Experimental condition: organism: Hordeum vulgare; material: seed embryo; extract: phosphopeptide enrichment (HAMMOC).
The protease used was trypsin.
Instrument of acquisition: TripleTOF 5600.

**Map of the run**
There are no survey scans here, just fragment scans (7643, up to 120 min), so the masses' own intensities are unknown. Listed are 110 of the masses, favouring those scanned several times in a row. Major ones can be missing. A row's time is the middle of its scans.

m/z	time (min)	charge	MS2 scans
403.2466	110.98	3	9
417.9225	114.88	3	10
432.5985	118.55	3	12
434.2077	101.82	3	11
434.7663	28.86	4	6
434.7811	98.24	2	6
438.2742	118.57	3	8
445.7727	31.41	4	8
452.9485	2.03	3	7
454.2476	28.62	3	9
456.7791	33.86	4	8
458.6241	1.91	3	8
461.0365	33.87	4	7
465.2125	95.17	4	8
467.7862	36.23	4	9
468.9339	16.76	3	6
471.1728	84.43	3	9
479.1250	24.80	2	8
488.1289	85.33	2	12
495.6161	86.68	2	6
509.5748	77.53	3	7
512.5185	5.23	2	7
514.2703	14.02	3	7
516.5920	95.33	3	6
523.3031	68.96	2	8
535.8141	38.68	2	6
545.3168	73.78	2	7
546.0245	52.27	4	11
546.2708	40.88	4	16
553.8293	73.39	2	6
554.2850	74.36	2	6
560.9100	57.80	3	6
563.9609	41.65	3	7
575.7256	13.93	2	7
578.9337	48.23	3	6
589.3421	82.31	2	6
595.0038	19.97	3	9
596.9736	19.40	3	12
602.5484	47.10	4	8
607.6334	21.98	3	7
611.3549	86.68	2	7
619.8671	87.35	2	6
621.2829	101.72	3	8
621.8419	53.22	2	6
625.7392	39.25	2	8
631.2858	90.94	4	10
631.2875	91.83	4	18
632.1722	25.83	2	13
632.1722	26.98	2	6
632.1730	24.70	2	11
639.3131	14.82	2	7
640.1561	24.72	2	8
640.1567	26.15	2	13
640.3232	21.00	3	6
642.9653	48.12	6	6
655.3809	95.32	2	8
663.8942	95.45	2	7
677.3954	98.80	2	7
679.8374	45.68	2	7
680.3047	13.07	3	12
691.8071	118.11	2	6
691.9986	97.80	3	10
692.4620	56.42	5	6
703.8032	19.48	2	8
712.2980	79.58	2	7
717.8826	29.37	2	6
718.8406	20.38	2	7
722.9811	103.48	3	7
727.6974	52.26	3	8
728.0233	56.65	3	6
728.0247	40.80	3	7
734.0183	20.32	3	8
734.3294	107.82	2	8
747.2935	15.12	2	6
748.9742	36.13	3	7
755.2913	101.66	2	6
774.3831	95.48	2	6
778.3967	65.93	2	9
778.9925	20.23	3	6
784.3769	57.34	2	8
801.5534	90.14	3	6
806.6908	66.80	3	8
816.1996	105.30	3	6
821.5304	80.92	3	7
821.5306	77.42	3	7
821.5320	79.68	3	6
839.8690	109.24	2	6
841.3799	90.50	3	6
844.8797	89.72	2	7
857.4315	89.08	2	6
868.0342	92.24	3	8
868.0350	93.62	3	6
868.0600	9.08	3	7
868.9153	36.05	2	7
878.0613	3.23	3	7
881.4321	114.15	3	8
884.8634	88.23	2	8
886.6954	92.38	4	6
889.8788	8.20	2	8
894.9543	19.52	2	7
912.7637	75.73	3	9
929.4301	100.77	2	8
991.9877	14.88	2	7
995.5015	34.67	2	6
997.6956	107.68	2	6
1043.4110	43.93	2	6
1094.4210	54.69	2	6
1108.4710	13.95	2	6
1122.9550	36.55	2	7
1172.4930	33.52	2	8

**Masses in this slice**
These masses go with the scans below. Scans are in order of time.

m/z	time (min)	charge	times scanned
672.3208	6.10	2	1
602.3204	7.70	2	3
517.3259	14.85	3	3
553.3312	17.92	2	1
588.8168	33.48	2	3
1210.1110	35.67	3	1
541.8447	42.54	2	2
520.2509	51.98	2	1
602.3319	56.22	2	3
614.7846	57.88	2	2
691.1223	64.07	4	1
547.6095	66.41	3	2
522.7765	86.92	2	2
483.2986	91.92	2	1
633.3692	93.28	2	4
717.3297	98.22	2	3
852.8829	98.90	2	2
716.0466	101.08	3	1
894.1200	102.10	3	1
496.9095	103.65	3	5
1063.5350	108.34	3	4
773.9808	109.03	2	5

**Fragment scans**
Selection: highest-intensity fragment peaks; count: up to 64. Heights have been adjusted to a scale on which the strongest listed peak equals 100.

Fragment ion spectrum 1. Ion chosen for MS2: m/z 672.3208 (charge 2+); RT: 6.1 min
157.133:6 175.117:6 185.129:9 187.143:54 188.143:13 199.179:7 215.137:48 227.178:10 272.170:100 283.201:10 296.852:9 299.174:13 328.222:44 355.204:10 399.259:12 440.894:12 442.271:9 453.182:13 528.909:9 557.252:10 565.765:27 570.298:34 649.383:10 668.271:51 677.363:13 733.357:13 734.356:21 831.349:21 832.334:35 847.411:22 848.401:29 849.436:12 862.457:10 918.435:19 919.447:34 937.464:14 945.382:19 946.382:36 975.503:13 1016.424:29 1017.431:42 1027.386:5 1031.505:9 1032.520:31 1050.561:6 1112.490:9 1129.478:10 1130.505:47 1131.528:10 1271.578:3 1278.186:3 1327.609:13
Match: TLLANYSQT(+79.97)PR, 99%
Assigned peaks: y1 (175.117) | y2 (272.170) | y3 (453.182) | y5 (668.271) | y6 (831.349) | y7 (945.382) | y8 (1016.424) | y9 (1129.478) | b2 (215.137) | b3 (328.222) | b4 (399.259) | y3-H3PO4 (355.204) | y5-H3PO4 (570.298) | y6-H3PO4 (733.357) | y7-H3PO4 (847.411) | y8-H3PO4 (918.435) | y9-H3PO4 (1031.505) | y9-NH3 (1112.490) | a2 (187.143) | internal LA-CO (157.133) | internal LA (185.129)

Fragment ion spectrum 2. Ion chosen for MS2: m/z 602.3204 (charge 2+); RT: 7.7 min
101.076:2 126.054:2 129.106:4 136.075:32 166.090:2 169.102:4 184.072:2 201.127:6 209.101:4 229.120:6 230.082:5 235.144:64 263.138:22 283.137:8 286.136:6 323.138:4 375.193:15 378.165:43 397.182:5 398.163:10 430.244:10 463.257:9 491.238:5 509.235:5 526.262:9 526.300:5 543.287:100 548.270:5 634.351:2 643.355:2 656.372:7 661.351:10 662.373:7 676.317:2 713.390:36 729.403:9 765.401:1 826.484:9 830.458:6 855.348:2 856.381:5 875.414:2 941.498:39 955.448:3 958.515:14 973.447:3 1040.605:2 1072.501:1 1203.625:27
Match: YVDIGIPANNK, 99%
Assigned peaks: y3 (375.193) | y5 (543.287) | y6 (656.372) | y7 (713.390) | y8 (826.484) | y9 (941.498) | b2 (263.138) | b3 (378.165) | b5 (548.270) | b6 (661.351) | y5-NH3 (526.262) | a2 (235.144) | parent (1203.625) | internal DI (229.120) | internal PAN (283.137) | internal PANN (397.182) | imm. Y (136.075)

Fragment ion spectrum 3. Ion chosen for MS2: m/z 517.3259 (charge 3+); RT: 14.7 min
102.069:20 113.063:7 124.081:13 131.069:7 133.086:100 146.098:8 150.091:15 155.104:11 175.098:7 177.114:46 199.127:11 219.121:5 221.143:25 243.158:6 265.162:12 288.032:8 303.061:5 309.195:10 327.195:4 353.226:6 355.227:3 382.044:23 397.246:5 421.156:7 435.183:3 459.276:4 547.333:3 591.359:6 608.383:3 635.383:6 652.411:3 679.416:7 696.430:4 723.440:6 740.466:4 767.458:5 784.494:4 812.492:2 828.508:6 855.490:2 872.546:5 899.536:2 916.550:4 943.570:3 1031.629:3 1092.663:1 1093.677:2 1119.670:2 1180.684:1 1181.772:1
Match: no confident match

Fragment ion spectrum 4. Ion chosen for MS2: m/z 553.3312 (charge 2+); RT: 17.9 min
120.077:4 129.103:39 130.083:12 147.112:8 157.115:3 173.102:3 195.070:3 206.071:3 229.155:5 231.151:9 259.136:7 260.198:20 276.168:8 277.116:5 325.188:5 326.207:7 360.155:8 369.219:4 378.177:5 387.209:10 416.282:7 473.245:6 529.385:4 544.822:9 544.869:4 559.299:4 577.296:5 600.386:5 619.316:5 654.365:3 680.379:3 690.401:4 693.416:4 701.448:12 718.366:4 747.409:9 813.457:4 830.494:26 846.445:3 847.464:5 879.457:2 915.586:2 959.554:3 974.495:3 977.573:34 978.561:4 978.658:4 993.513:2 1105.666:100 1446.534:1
Match: KFETALGVLK, 90%
Assigned peaks: y1 (147.112) | y2 (260.198) | y4 (416.282) | y7 (701.448) | y8 (830.494) | y9 (977.573) | b2 (276.168) | b5 (577.296) | b7 (747.409) | b9 (959.554) | y1-H2O (129.103) | y8-NH3 (813.457) | b3-H2O (387.209) | b5-H2O (559.299) | parent-NH3++ (544.822)

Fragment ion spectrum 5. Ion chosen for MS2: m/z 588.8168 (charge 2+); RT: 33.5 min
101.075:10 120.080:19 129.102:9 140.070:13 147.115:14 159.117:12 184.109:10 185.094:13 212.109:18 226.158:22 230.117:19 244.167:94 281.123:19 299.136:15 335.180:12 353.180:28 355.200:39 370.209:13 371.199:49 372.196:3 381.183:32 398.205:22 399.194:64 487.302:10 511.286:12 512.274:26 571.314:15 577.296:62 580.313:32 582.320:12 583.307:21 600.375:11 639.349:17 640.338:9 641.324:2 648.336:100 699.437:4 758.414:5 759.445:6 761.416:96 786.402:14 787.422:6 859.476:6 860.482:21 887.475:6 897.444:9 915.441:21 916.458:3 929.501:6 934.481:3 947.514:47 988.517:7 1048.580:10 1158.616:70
Match: QTSVLAGFEPK, 99%
Assigned peaks: y1 (147.115) | y2 (244.167) | y5 (577.296) | y6 (648.336) | y7 (761.416) | y8 (860.482) | y9 (947.514) | y10 (1048.580) | b2 (230.117) | y1-H2O (129.102) | y3-H2O (355.200) | y9-H2O (929.501) | b3-H2O (299.136) | b4-H2O (398.205) | b4-NH3 (399.194) | b5-H2O (511.286) | b5-NH3 (512.274) | b6-H2O (582.320) | b6-NH3 (583.307) | b7-H2O (639.349) | b7-NH3 (640.338) | b8-H2O (786.402) | b9-H2O (915.441) | b9-NH3 (916.458) | parent-NH3++ (580.313) | imm. F (120.080)

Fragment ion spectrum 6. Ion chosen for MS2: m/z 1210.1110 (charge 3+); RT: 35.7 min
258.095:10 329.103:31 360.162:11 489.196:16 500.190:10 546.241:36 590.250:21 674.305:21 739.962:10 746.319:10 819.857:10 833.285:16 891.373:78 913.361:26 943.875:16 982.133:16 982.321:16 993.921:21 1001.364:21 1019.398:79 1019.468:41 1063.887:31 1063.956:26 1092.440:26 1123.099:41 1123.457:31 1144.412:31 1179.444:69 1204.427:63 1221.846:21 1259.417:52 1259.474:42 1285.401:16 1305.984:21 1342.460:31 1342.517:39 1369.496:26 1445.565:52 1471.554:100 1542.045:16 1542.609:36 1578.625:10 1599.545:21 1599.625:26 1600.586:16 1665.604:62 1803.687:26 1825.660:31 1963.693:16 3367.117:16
Match: TC(+57.02)PNNHC(+57.02)C(+57.02)SQWGYC(+57.02)GFGAEYC(+57.02)GAGC(+57.02)QGGPC(+57.02)R, 90%
Assigned peaks: y5 (546.241) | y6 (674.305) | y8 (891.373) | y10 (1019.398) | y11 (1179.444) | y12 (1342.517) | y13 (1471.554) | y14 (1542.609) | y15 (1599.625) | y17 (1803.687) | y18 (1963.693) | y19++ (1063.887) | b10 (1259.417) | b13 (1665.604) | b14 (1825.660) | b23++ (1369.496) | b26++ (1542.045) | parent-NH3+++ (1204.427)

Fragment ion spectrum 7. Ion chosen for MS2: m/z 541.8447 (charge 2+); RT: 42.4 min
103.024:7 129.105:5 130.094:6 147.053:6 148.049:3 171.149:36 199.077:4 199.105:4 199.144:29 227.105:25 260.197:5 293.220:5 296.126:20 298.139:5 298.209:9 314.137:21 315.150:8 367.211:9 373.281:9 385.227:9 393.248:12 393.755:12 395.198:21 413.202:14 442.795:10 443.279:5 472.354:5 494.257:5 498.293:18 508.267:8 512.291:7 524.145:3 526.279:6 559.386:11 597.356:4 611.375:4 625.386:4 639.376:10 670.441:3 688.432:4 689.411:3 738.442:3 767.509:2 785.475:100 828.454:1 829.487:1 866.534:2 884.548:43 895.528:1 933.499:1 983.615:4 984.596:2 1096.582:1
Match: VVVPESVLLK, 99%
Assigned peaks: y2 (260.197) | y3 (373.281) | y4 (472.354) | y5 (559.386) | y6 (688.432) | y7 (785.475) | y7++ (393.248) | y8 (884.548) | y9 (983.615) | b2 (199.144) | b3 (298.209) | y8-H2O (866.534) | a2 (171.149) | internal PE (227.105) | internal PES-H2O (296.126) | internal PES (314.137) | internal VPES (413.202) | internal PESVLL (639.376)

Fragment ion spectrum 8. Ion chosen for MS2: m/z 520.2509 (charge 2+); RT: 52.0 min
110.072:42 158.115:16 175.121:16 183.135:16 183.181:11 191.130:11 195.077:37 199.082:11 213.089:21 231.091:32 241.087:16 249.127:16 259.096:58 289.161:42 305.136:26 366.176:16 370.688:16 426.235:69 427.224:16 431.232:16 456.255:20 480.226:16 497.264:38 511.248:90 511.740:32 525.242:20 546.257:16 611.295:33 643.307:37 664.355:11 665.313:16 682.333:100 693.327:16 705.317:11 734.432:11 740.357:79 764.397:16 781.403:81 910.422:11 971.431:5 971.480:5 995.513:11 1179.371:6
Match: EEVANAHGGR, 99%
Assigned peaks: y1 (175.121) | y3 (289.161) | y5 (497.264) | y6 (611.295) | y7 (682.333) | y8 (781.403) | b2 (259.096) | y5-NH3 (480.226) | y7-NH3 (665.313) | parent-H2O++ (511.248) | parent-NH3++ (511.740) | imm. H (110.072)

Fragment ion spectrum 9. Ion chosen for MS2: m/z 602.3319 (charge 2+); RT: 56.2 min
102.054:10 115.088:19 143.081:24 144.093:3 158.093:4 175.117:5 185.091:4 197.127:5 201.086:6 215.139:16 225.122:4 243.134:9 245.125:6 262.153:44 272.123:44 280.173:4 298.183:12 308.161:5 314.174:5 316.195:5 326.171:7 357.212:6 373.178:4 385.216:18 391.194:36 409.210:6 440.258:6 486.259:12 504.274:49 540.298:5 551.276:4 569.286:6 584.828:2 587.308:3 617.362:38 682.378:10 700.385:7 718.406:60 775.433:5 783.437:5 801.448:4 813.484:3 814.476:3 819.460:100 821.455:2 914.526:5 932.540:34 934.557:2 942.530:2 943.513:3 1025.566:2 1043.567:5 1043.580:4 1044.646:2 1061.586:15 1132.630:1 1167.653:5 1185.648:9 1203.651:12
Match: AAELTTLLESR, 99%
Assigned peaks: y1 (175.117) | y2 (262.153) | y3 (391.194) | y4 (504.274) | y5 (617.362) | y6 (718.406) | y7 (819.460) | y8 (932.540) | y9 (1061.586) | y10 (1132.630) | b2 (143.081) | b3 (272.123) | b4 (385.216) | b5 (486.259) | b6 (587.308) | b7 (700.385) | b8 (813.484) | b9 (942.530) | y1-NH3 (158.093) | y2-NH3 (245.125) | y3-H2O (373.178) | y7-H2O (801.448) | y8-H2O (914.526) | y9-H2O (1043.567) | b6-H2O (569.286) | b7-H2O (682.378) | a2 (115.088) | a4 (357.212) | parent (1203.651) | internal LT-H2O (197.127) | internal AE (201.086) | internal LT (215.139) | internal EL-H2O (225.122) | internal EL (243.134) | internal AEL (314.174) | imm. E (102.054)

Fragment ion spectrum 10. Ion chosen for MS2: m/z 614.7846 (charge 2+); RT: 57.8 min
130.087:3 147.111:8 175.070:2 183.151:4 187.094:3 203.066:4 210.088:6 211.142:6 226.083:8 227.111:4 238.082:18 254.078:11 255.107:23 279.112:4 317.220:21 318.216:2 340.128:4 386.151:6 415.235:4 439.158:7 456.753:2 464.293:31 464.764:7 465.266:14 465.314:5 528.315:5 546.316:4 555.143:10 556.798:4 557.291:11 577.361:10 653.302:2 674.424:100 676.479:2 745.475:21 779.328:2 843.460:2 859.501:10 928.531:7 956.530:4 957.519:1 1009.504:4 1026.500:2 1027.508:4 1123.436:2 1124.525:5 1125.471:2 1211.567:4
Match: DSS(+79.97)NAPLFGLK, 99%
Assigned peaks: y1 (147.111) | y3 (317.220) | y4 (464.293) | y5 (577.361) | y6 (674.424) | y7 (745.475) | y8 (859.501) | y9 (1026.500) | b2 (203.066) | b5 (555.143) | y1-NH3 (130.087) | y9-H3PO4 (928.531) | y9-H3PO4++ (464.764) | a2 (175.070) | internal PL (211.142) | internal PLFG (415.235) | internal PLFGL (528.315)

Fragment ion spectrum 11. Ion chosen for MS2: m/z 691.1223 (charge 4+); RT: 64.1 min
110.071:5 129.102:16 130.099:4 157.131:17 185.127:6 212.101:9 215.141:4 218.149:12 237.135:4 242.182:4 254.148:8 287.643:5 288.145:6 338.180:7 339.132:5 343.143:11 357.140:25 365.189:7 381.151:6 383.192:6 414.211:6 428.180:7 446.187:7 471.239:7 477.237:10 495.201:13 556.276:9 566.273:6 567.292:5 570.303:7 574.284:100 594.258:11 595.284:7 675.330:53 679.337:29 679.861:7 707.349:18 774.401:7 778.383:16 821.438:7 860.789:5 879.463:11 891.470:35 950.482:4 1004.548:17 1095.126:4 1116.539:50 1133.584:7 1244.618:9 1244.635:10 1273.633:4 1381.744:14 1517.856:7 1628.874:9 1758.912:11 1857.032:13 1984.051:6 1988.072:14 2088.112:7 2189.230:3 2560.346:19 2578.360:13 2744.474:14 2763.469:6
Match: ALNDQHVLLEGTLLKPNMVTPGSDAK, 99%
Assigned peaks: y2 (218.149) | y5 (477.237) | y6 (574.284) | y6++ (287.643) | y7 (675.330) | y8 (774.401) | y11 (1116.539) | y12 (1244.635) | y16 (1628.874) | y17++ (879.463) | y19 (1984.051) | b2 (185.127) | b7 (778.383) | b8 (891.470) | b9 (1004.548) | b10 (1133.584) | b10++ (567.292) | b14 (1517.856) | b17 (1857.032) | b18 (1988.072) | y1-H2O (129.102) | y6-H2O (556.276) | y24-NH3 (2560.346) | b12-H2O (1273.633) | a2 (157.131) | internal TL (215.141) | internal HV (237.135) | internal PNM (343.143) | internal PGSD (357.140) | internal DQH (381.151) | internal PGSDA (428.180) | internal KPNM (471.239) | imm. H (110.071)

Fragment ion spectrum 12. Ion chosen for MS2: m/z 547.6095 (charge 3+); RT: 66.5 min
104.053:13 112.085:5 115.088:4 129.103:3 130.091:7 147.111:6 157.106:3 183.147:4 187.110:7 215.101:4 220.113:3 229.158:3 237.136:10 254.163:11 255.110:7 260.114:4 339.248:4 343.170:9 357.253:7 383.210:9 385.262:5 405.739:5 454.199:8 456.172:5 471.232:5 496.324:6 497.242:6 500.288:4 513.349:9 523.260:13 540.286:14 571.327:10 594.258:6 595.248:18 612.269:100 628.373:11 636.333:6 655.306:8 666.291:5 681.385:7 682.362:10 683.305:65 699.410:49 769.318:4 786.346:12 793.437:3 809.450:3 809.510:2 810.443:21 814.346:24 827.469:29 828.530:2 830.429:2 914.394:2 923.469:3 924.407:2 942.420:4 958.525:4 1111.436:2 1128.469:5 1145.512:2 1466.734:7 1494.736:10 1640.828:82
Match: RPEGGDAMQADRPIK, 99%
Assigned peaks: y1 (147.111) | y3 (357.253) | y4 (513.349) | y5 (628.373) | y6 (699.410) | y7 (827.469) | y8 (958.525) | b2 (254.163) | b3 (383.210) | b5 (497.242) | b6 (612.269) | b7 (683.305) | b8 (814.346) | b9 (942.420) | b11 (1128.469) | b14 (1494.736) | y1-H2O (129.103) | y4-NH3 (496.324) | y7-H2O (809.450) | y7-NH3 (810.443) | y14-H2O (1466.734) | b2-NH3 (237.136) | b6-H2O (594.258) | b6-NH3 (595.248) | b7-NH3 (666.291) | b9-H2O (924.407) | b11-NH3 (1111.436) | internal ADR (343.170) | internal PEGGD (456.172) | internal QADR (471.232) | imm. M (104.053) | imm. R-NH3 (112.085)

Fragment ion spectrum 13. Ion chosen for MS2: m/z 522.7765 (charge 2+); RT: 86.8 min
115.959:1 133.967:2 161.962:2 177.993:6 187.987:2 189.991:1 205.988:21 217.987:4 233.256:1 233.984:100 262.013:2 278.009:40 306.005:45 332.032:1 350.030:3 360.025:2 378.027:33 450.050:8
Match: VAIM(+15.99)EVNPR, 60%
Assigned peaks: -

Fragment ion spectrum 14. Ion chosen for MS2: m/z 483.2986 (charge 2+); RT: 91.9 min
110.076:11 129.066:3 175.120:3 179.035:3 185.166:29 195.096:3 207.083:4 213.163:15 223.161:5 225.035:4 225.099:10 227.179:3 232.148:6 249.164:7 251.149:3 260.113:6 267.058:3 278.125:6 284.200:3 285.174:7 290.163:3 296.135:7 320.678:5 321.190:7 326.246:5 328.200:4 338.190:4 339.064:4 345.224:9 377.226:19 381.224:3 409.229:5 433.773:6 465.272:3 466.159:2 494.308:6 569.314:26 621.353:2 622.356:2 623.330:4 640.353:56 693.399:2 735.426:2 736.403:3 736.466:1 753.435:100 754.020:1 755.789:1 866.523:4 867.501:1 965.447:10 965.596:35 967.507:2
Match: VILASHLGR, 90%
Assigned peaks: y1 (175.120) | y3 (345.224) | y5 (569.314) | y6 (640.353) | y6++ (320.678) | y7 (753.435) | y7++ (377.226) | y8 (866.523) | y8++ (433.773) | b2 (213.163) | b3 (326.246) | y3-NH3 (328.200) | y6-NH3 (623.330) | y7-H2O (735.426) | y7-NH3 (736.403) | a2 (185.166) | parent (965.596) | internal SH (225.099) | internal HL (251.149) | internal ASH-H2O (278.125) | internal ASH (296.135)

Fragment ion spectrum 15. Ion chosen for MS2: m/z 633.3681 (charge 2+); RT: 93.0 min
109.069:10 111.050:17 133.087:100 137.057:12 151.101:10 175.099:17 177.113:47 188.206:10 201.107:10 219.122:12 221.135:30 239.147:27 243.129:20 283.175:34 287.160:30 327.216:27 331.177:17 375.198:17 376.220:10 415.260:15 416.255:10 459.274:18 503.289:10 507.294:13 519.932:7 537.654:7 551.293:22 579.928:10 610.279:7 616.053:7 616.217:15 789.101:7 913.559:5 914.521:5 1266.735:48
Match: no reliable match

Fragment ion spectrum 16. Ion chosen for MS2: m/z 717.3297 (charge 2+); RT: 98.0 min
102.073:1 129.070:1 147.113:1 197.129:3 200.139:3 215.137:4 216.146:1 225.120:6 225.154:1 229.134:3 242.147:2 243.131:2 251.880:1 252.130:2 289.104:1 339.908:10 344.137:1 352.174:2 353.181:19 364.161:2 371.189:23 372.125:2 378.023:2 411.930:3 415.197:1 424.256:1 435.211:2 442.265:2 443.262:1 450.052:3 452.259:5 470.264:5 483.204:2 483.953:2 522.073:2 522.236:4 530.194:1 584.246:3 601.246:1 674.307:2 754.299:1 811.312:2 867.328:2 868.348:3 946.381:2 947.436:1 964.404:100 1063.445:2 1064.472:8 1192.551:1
Match: ELQVPGGC(+57.02)ASAC(+57.02)GK, 99%
Assigned peaks: y1 (147.113) | y3 (364.161) | y5 (522.236) | y9 (867.328) | y10 (964.404) | y11 (1063.445) | b2 (243.131) | b3 (371.189) | b4 (470.264) | y10-H2O (946.381) | b2-H2O (225.120) | b3-H2O (353.181) | b4-H2O (452.259) | a2 (215.137) | a4 (442.265) | internal VP (197.129) | internal LQ (242.147) | internal PGGC(+57.02)AS (530.194)

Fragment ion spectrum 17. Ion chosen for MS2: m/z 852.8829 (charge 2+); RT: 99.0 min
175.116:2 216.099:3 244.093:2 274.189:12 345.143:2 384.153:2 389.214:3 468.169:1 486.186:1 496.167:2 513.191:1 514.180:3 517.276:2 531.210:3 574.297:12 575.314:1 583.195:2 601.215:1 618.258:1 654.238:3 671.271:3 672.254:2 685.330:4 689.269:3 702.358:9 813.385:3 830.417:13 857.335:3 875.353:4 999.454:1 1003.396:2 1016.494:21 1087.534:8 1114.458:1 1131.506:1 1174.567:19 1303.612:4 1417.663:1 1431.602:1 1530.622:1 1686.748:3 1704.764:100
Match: GETNESAWQQGQDVR, 99%
Assigned peaks: y1 (175.116) | y2 (274.189) | y3 (389.214) | y4 (517.276) | y5 (574.297) | y6 (702.358) | y7 (830.417) | y8 (1016.494) | y9 (1087.534) | y10 (1174.567) | y11 (1303.612) | y12 (1417.663) | b5 (531.210) | b7 (689.269) | b8 (875.353) | b9 (1003.396) | b13 (1431.602) | b14 (1530.622) | y6-NH3 (685.330) | y7-NH3 (813.385) | y8-NH3 (999.454) | b4-H2O (384.153) | b5-H2O (513.191) | b5-NH3 (514.180) | b6-NH3 (601.215) | b7-H2O (671.271) | b7-NH3 (672.254) | b8-H2O (857.335) | b10-NH3 (1114.458) | parent (1704.764) | internal TN (216.099) | internal NE (244.093) | internal ETN (345.143)

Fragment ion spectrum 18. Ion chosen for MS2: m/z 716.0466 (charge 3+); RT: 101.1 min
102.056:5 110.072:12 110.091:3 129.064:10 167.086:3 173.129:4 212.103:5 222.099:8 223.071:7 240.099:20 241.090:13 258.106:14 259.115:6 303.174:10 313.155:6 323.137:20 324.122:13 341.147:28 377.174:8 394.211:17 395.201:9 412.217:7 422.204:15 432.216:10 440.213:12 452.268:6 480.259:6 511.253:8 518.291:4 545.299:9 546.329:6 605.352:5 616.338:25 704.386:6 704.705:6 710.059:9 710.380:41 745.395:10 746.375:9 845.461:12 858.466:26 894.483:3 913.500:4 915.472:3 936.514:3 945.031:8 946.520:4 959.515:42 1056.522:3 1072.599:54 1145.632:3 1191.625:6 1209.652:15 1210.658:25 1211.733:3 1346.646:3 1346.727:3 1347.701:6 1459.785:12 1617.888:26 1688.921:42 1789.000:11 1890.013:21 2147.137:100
Match: EQTVAGTLHHLTLEALEAGR, 99%
Assigned peaks: y3 (303.174) | y4 (432.216) | y5 (545.299) | y6 (616.338) | y7 (745.395) | y8 (858.466) | y9 (959.515) | y9++ (480.259) | y10 (1072.599) | y11 (1209.652) | y12 (1346.727) | y13 (1459.785) | y15 (1617.888) | y16 (1688.921) | y17++ (894.483) | y18++ (945.031) | b2 (258.106) | y11-H2O (1191.625) | y18-NH3++ (936.514) | b2-H2O (240.099) | b3-H2O (341.147) | b4-H2O (440.213) | b5-H2O (511.253) | b10-H2O (1056.522) | a1 (102.056) | parent-NH3+++ (710.380) | internal AG (129.064) | imm. H (110.072)

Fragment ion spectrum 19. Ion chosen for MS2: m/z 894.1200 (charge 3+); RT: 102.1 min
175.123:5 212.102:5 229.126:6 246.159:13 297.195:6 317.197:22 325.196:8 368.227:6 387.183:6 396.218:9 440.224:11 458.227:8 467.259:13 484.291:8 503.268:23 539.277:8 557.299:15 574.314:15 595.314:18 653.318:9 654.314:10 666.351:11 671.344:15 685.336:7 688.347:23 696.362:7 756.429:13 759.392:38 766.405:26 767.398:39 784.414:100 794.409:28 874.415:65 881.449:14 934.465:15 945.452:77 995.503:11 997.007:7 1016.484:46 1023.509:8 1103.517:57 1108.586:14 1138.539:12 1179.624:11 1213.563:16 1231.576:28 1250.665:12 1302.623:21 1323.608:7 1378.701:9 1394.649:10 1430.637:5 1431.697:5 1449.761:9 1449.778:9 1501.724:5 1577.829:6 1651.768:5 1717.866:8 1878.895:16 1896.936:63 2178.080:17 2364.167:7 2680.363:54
Match: ATGLDVNIPGGLAAQAQSAADANAWAAR, 99%
Assigned peaks: y2 (246.159) | y3 (317.197) | y4 (503.268) | y5 (574.314) | y6 (688.347) | y7 (759.392) | y8 (874.415) | y9 (945.452) | y10 (1016.484) | y11 (1103.517) | y12 (1231.576) | y13 (1302.623) | y15 (1501.724) | y20 (1896.936) | b5 (458.227) | b6 (557.299) | b7 (671.344) | b8 (784.414) | b11 (995.503) | b12 (1108.586) | b13 (1179.624) | b14 (1250.665) | b16 (1449.778) | b17 (1577.829) | b24 (2178.080) | b25 (2364.167) | y2-NH3 (229.126) | y12-H2O (1213.563) | y20-H2O (1878.895) | y21-NH3++ (997.007) | b3-H2O (212.102) | b6-H2O (539.277) | b7-H2O (653.318) | b7-NH3 (654.314) | b8-H2O (766.405) | b8-NH3 (767.398) | b19-H2O (1717.866) | a8 (756.429) | internal PGGLAA (467.259)

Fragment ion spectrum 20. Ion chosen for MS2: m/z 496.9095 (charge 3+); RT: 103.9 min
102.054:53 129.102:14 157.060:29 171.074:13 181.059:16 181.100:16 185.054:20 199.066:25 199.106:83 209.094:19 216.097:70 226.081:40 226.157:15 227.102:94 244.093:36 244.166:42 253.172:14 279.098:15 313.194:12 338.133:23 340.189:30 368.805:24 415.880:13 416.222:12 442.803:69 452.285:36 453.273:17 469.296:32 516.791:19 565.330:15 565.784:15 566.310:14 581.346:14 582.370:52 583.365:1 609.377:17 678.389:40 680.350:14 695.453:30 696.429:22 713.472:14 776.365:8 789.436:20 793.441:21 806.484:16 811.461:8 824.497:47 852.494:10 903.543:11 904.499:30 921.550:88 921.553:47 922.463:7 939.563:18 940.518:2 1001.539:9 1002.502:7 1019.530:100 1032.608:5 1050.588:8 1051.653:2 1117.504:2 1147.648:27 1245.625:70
Match: NEPEPEIIRS(+79.97)PK, 99%
Assigned peaks: y2 (244.166) | y5 (680.350) | y6 (793.441) | y8 (1019.530) | y10 (1245.625) | y10+++ (415.880) | b2 (244.093) | y1-H2O (129.102) | y2-H2O (226.157) | y5-H3PO4 (582.370) | y6-H3PO4 (695.453) | y7-H3PO4 (824.497) | y8-H3PO4 (921.553) | y8-NH3 (1002.502) | y9-H3PO4 (1050.588) | y9-H2O++ (565.784) | y10-H3PO4 (1147.648) | b2-H2O (226.081) | a2 (216.097) | internal PEI (340.189) | internal PEII (453.273) | internal PEIIR (609.377) | imm. E (102.054)

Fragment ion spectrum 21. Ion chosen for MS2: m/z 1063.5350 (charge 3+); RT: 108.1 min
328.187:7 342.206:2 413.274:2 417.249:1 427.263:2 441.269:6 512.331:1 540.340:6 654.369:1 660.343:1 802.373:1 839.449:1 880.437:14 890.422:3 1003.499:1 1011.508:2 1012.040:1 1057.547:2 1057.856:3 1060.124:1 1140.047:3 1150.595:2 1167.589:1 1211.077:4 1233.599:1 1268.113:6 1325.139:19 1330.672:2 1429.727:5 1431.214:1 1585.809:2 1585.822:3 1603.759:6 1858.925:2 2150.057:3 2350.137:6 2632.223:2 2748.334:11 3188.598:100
Match: VDILVNNAAEQYVRPC(+57.02)ITEITEQDLER, 99%
Assigned peaks: y3 (417.249) | y5 (660.343) | y7 (890.422) | y8 (1003.499) | y10 (1233.599) | y13 (1603.759) | y13++ (802.373) | y14++ (880.437) | y15 (1858.925) | y16++ (1011.508) | y17 (2150.057) | y18++ (1140.047) | y19 (2350.137) | y20++ (1211.077) | y21++ (1268.113) | y22++ (1325.139) | y23 (2748.334) | y24++ (1431.214) | b3 (328.187) | b4 (441.269) | b5 (540.340) | b6 (654.369) | b8 (839.449) | b11 (1167.589) | b12 (1330.672) | b13 (1429.727) | b14 (1585.822) | y22-NH3 (2632.223) | b11-NH3 (1150.595) | a4 (413.274) | parent-H2O+++ (1057.547) | parent-NH3+++ (1057.856) | parent (3188.598) | internal DIL (342.206)

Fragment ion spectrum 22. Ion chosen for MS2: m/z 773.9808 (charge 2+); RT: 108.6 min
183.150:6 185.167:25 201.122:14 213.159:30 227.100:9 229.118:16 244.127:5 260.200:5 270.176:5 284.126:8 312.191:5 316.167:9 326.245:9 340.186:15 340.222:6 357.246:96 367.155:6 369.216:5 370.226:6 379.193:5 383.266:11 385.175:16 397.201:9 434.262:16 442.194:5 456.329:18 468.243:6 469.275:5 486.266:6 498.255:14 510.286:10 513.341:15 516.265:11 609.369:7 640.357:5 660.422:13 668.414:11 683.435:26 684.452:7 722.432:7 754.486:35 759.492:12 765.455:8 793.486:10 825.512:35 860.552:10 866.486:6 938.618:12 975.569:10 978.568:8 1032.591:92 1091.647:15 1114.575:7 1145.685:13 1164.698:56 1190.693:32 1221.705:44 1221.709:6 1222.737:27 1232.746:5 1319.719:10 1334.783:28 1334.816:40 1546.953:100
Match: VILGPELAAGLGVPLK, 99%
Assigned peaks: y2 (260.200) | y3 (357.246) | y5 (513.341) | y7 (683.435) | y8 (754.486) | y9 (825.512) | y10 (938.618) | y12 (1164.698) | y13 (1221.709) | y14 (1334.816) | b2 (213.159) | b3 (326.245) | b4 (383.266) | b6 (609.369) | b7 (722.432) | b8 (793.486) | b12 (1091.647) | b13 (1190.693) | y3-NH3 (340.222) | a2 (185.167) | parent-NH3++ (765.455) | parent (1546.953) | internal GPE (284.126) | internal PEL (340.186)

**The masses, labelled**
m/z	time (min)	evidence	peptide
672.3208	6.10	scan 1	TLLANYSQT(+79.97)PR
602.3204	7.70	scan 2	YVDIGIPANNK
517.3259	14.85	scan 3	likely an ethoxylated polymer, one of a series with steps of C2H4O
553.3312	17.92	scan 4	KFETALGVLK
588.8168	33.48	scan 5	QTSVLAGFEPK
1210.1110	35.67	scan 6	TC(+57.02)PNNHC(+57.02)C(+57.02)SQWGYC(+57.02)GFGAEYC(+57.02)GAGC(+57.02)QGGPC(+57.02)R
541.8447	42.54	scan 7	VVVPESVLLK
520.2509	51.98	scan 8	EEVANAHGGR
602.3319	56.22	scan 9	AAELTTLLESR
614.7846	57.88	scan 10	DSS(+79.97)NAPLFGLK
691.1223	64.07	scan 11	ALNDQHVLLEGTLLKPNMVTPGSDAK
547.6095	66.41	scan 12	RPEGGDAMQADRPIK
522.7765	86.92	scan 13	VAIM(+15.99)EVNPR (uncertain)
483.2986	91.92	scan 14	VILASHLGR
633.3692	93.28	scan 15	not assigned
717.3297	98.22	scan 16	ELQVPGGC(+57.02)ASAC(+57.02)GK
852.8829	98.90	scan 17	GETNESAWQQGQDVR
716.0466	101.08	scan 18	EQTVAGTLHHLTLEALEAGR
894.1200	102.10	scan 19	ATGLDVNIPGGLAAQAQSAADANAWAAR
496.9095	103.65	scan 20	NEPEPEIIRS(+79.97)PK
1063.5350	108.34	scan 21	VDILVNNAAEQYVRPC(+57.02)ITEITEQDLER
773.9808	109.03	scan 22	VILGPELAAGLGVPLK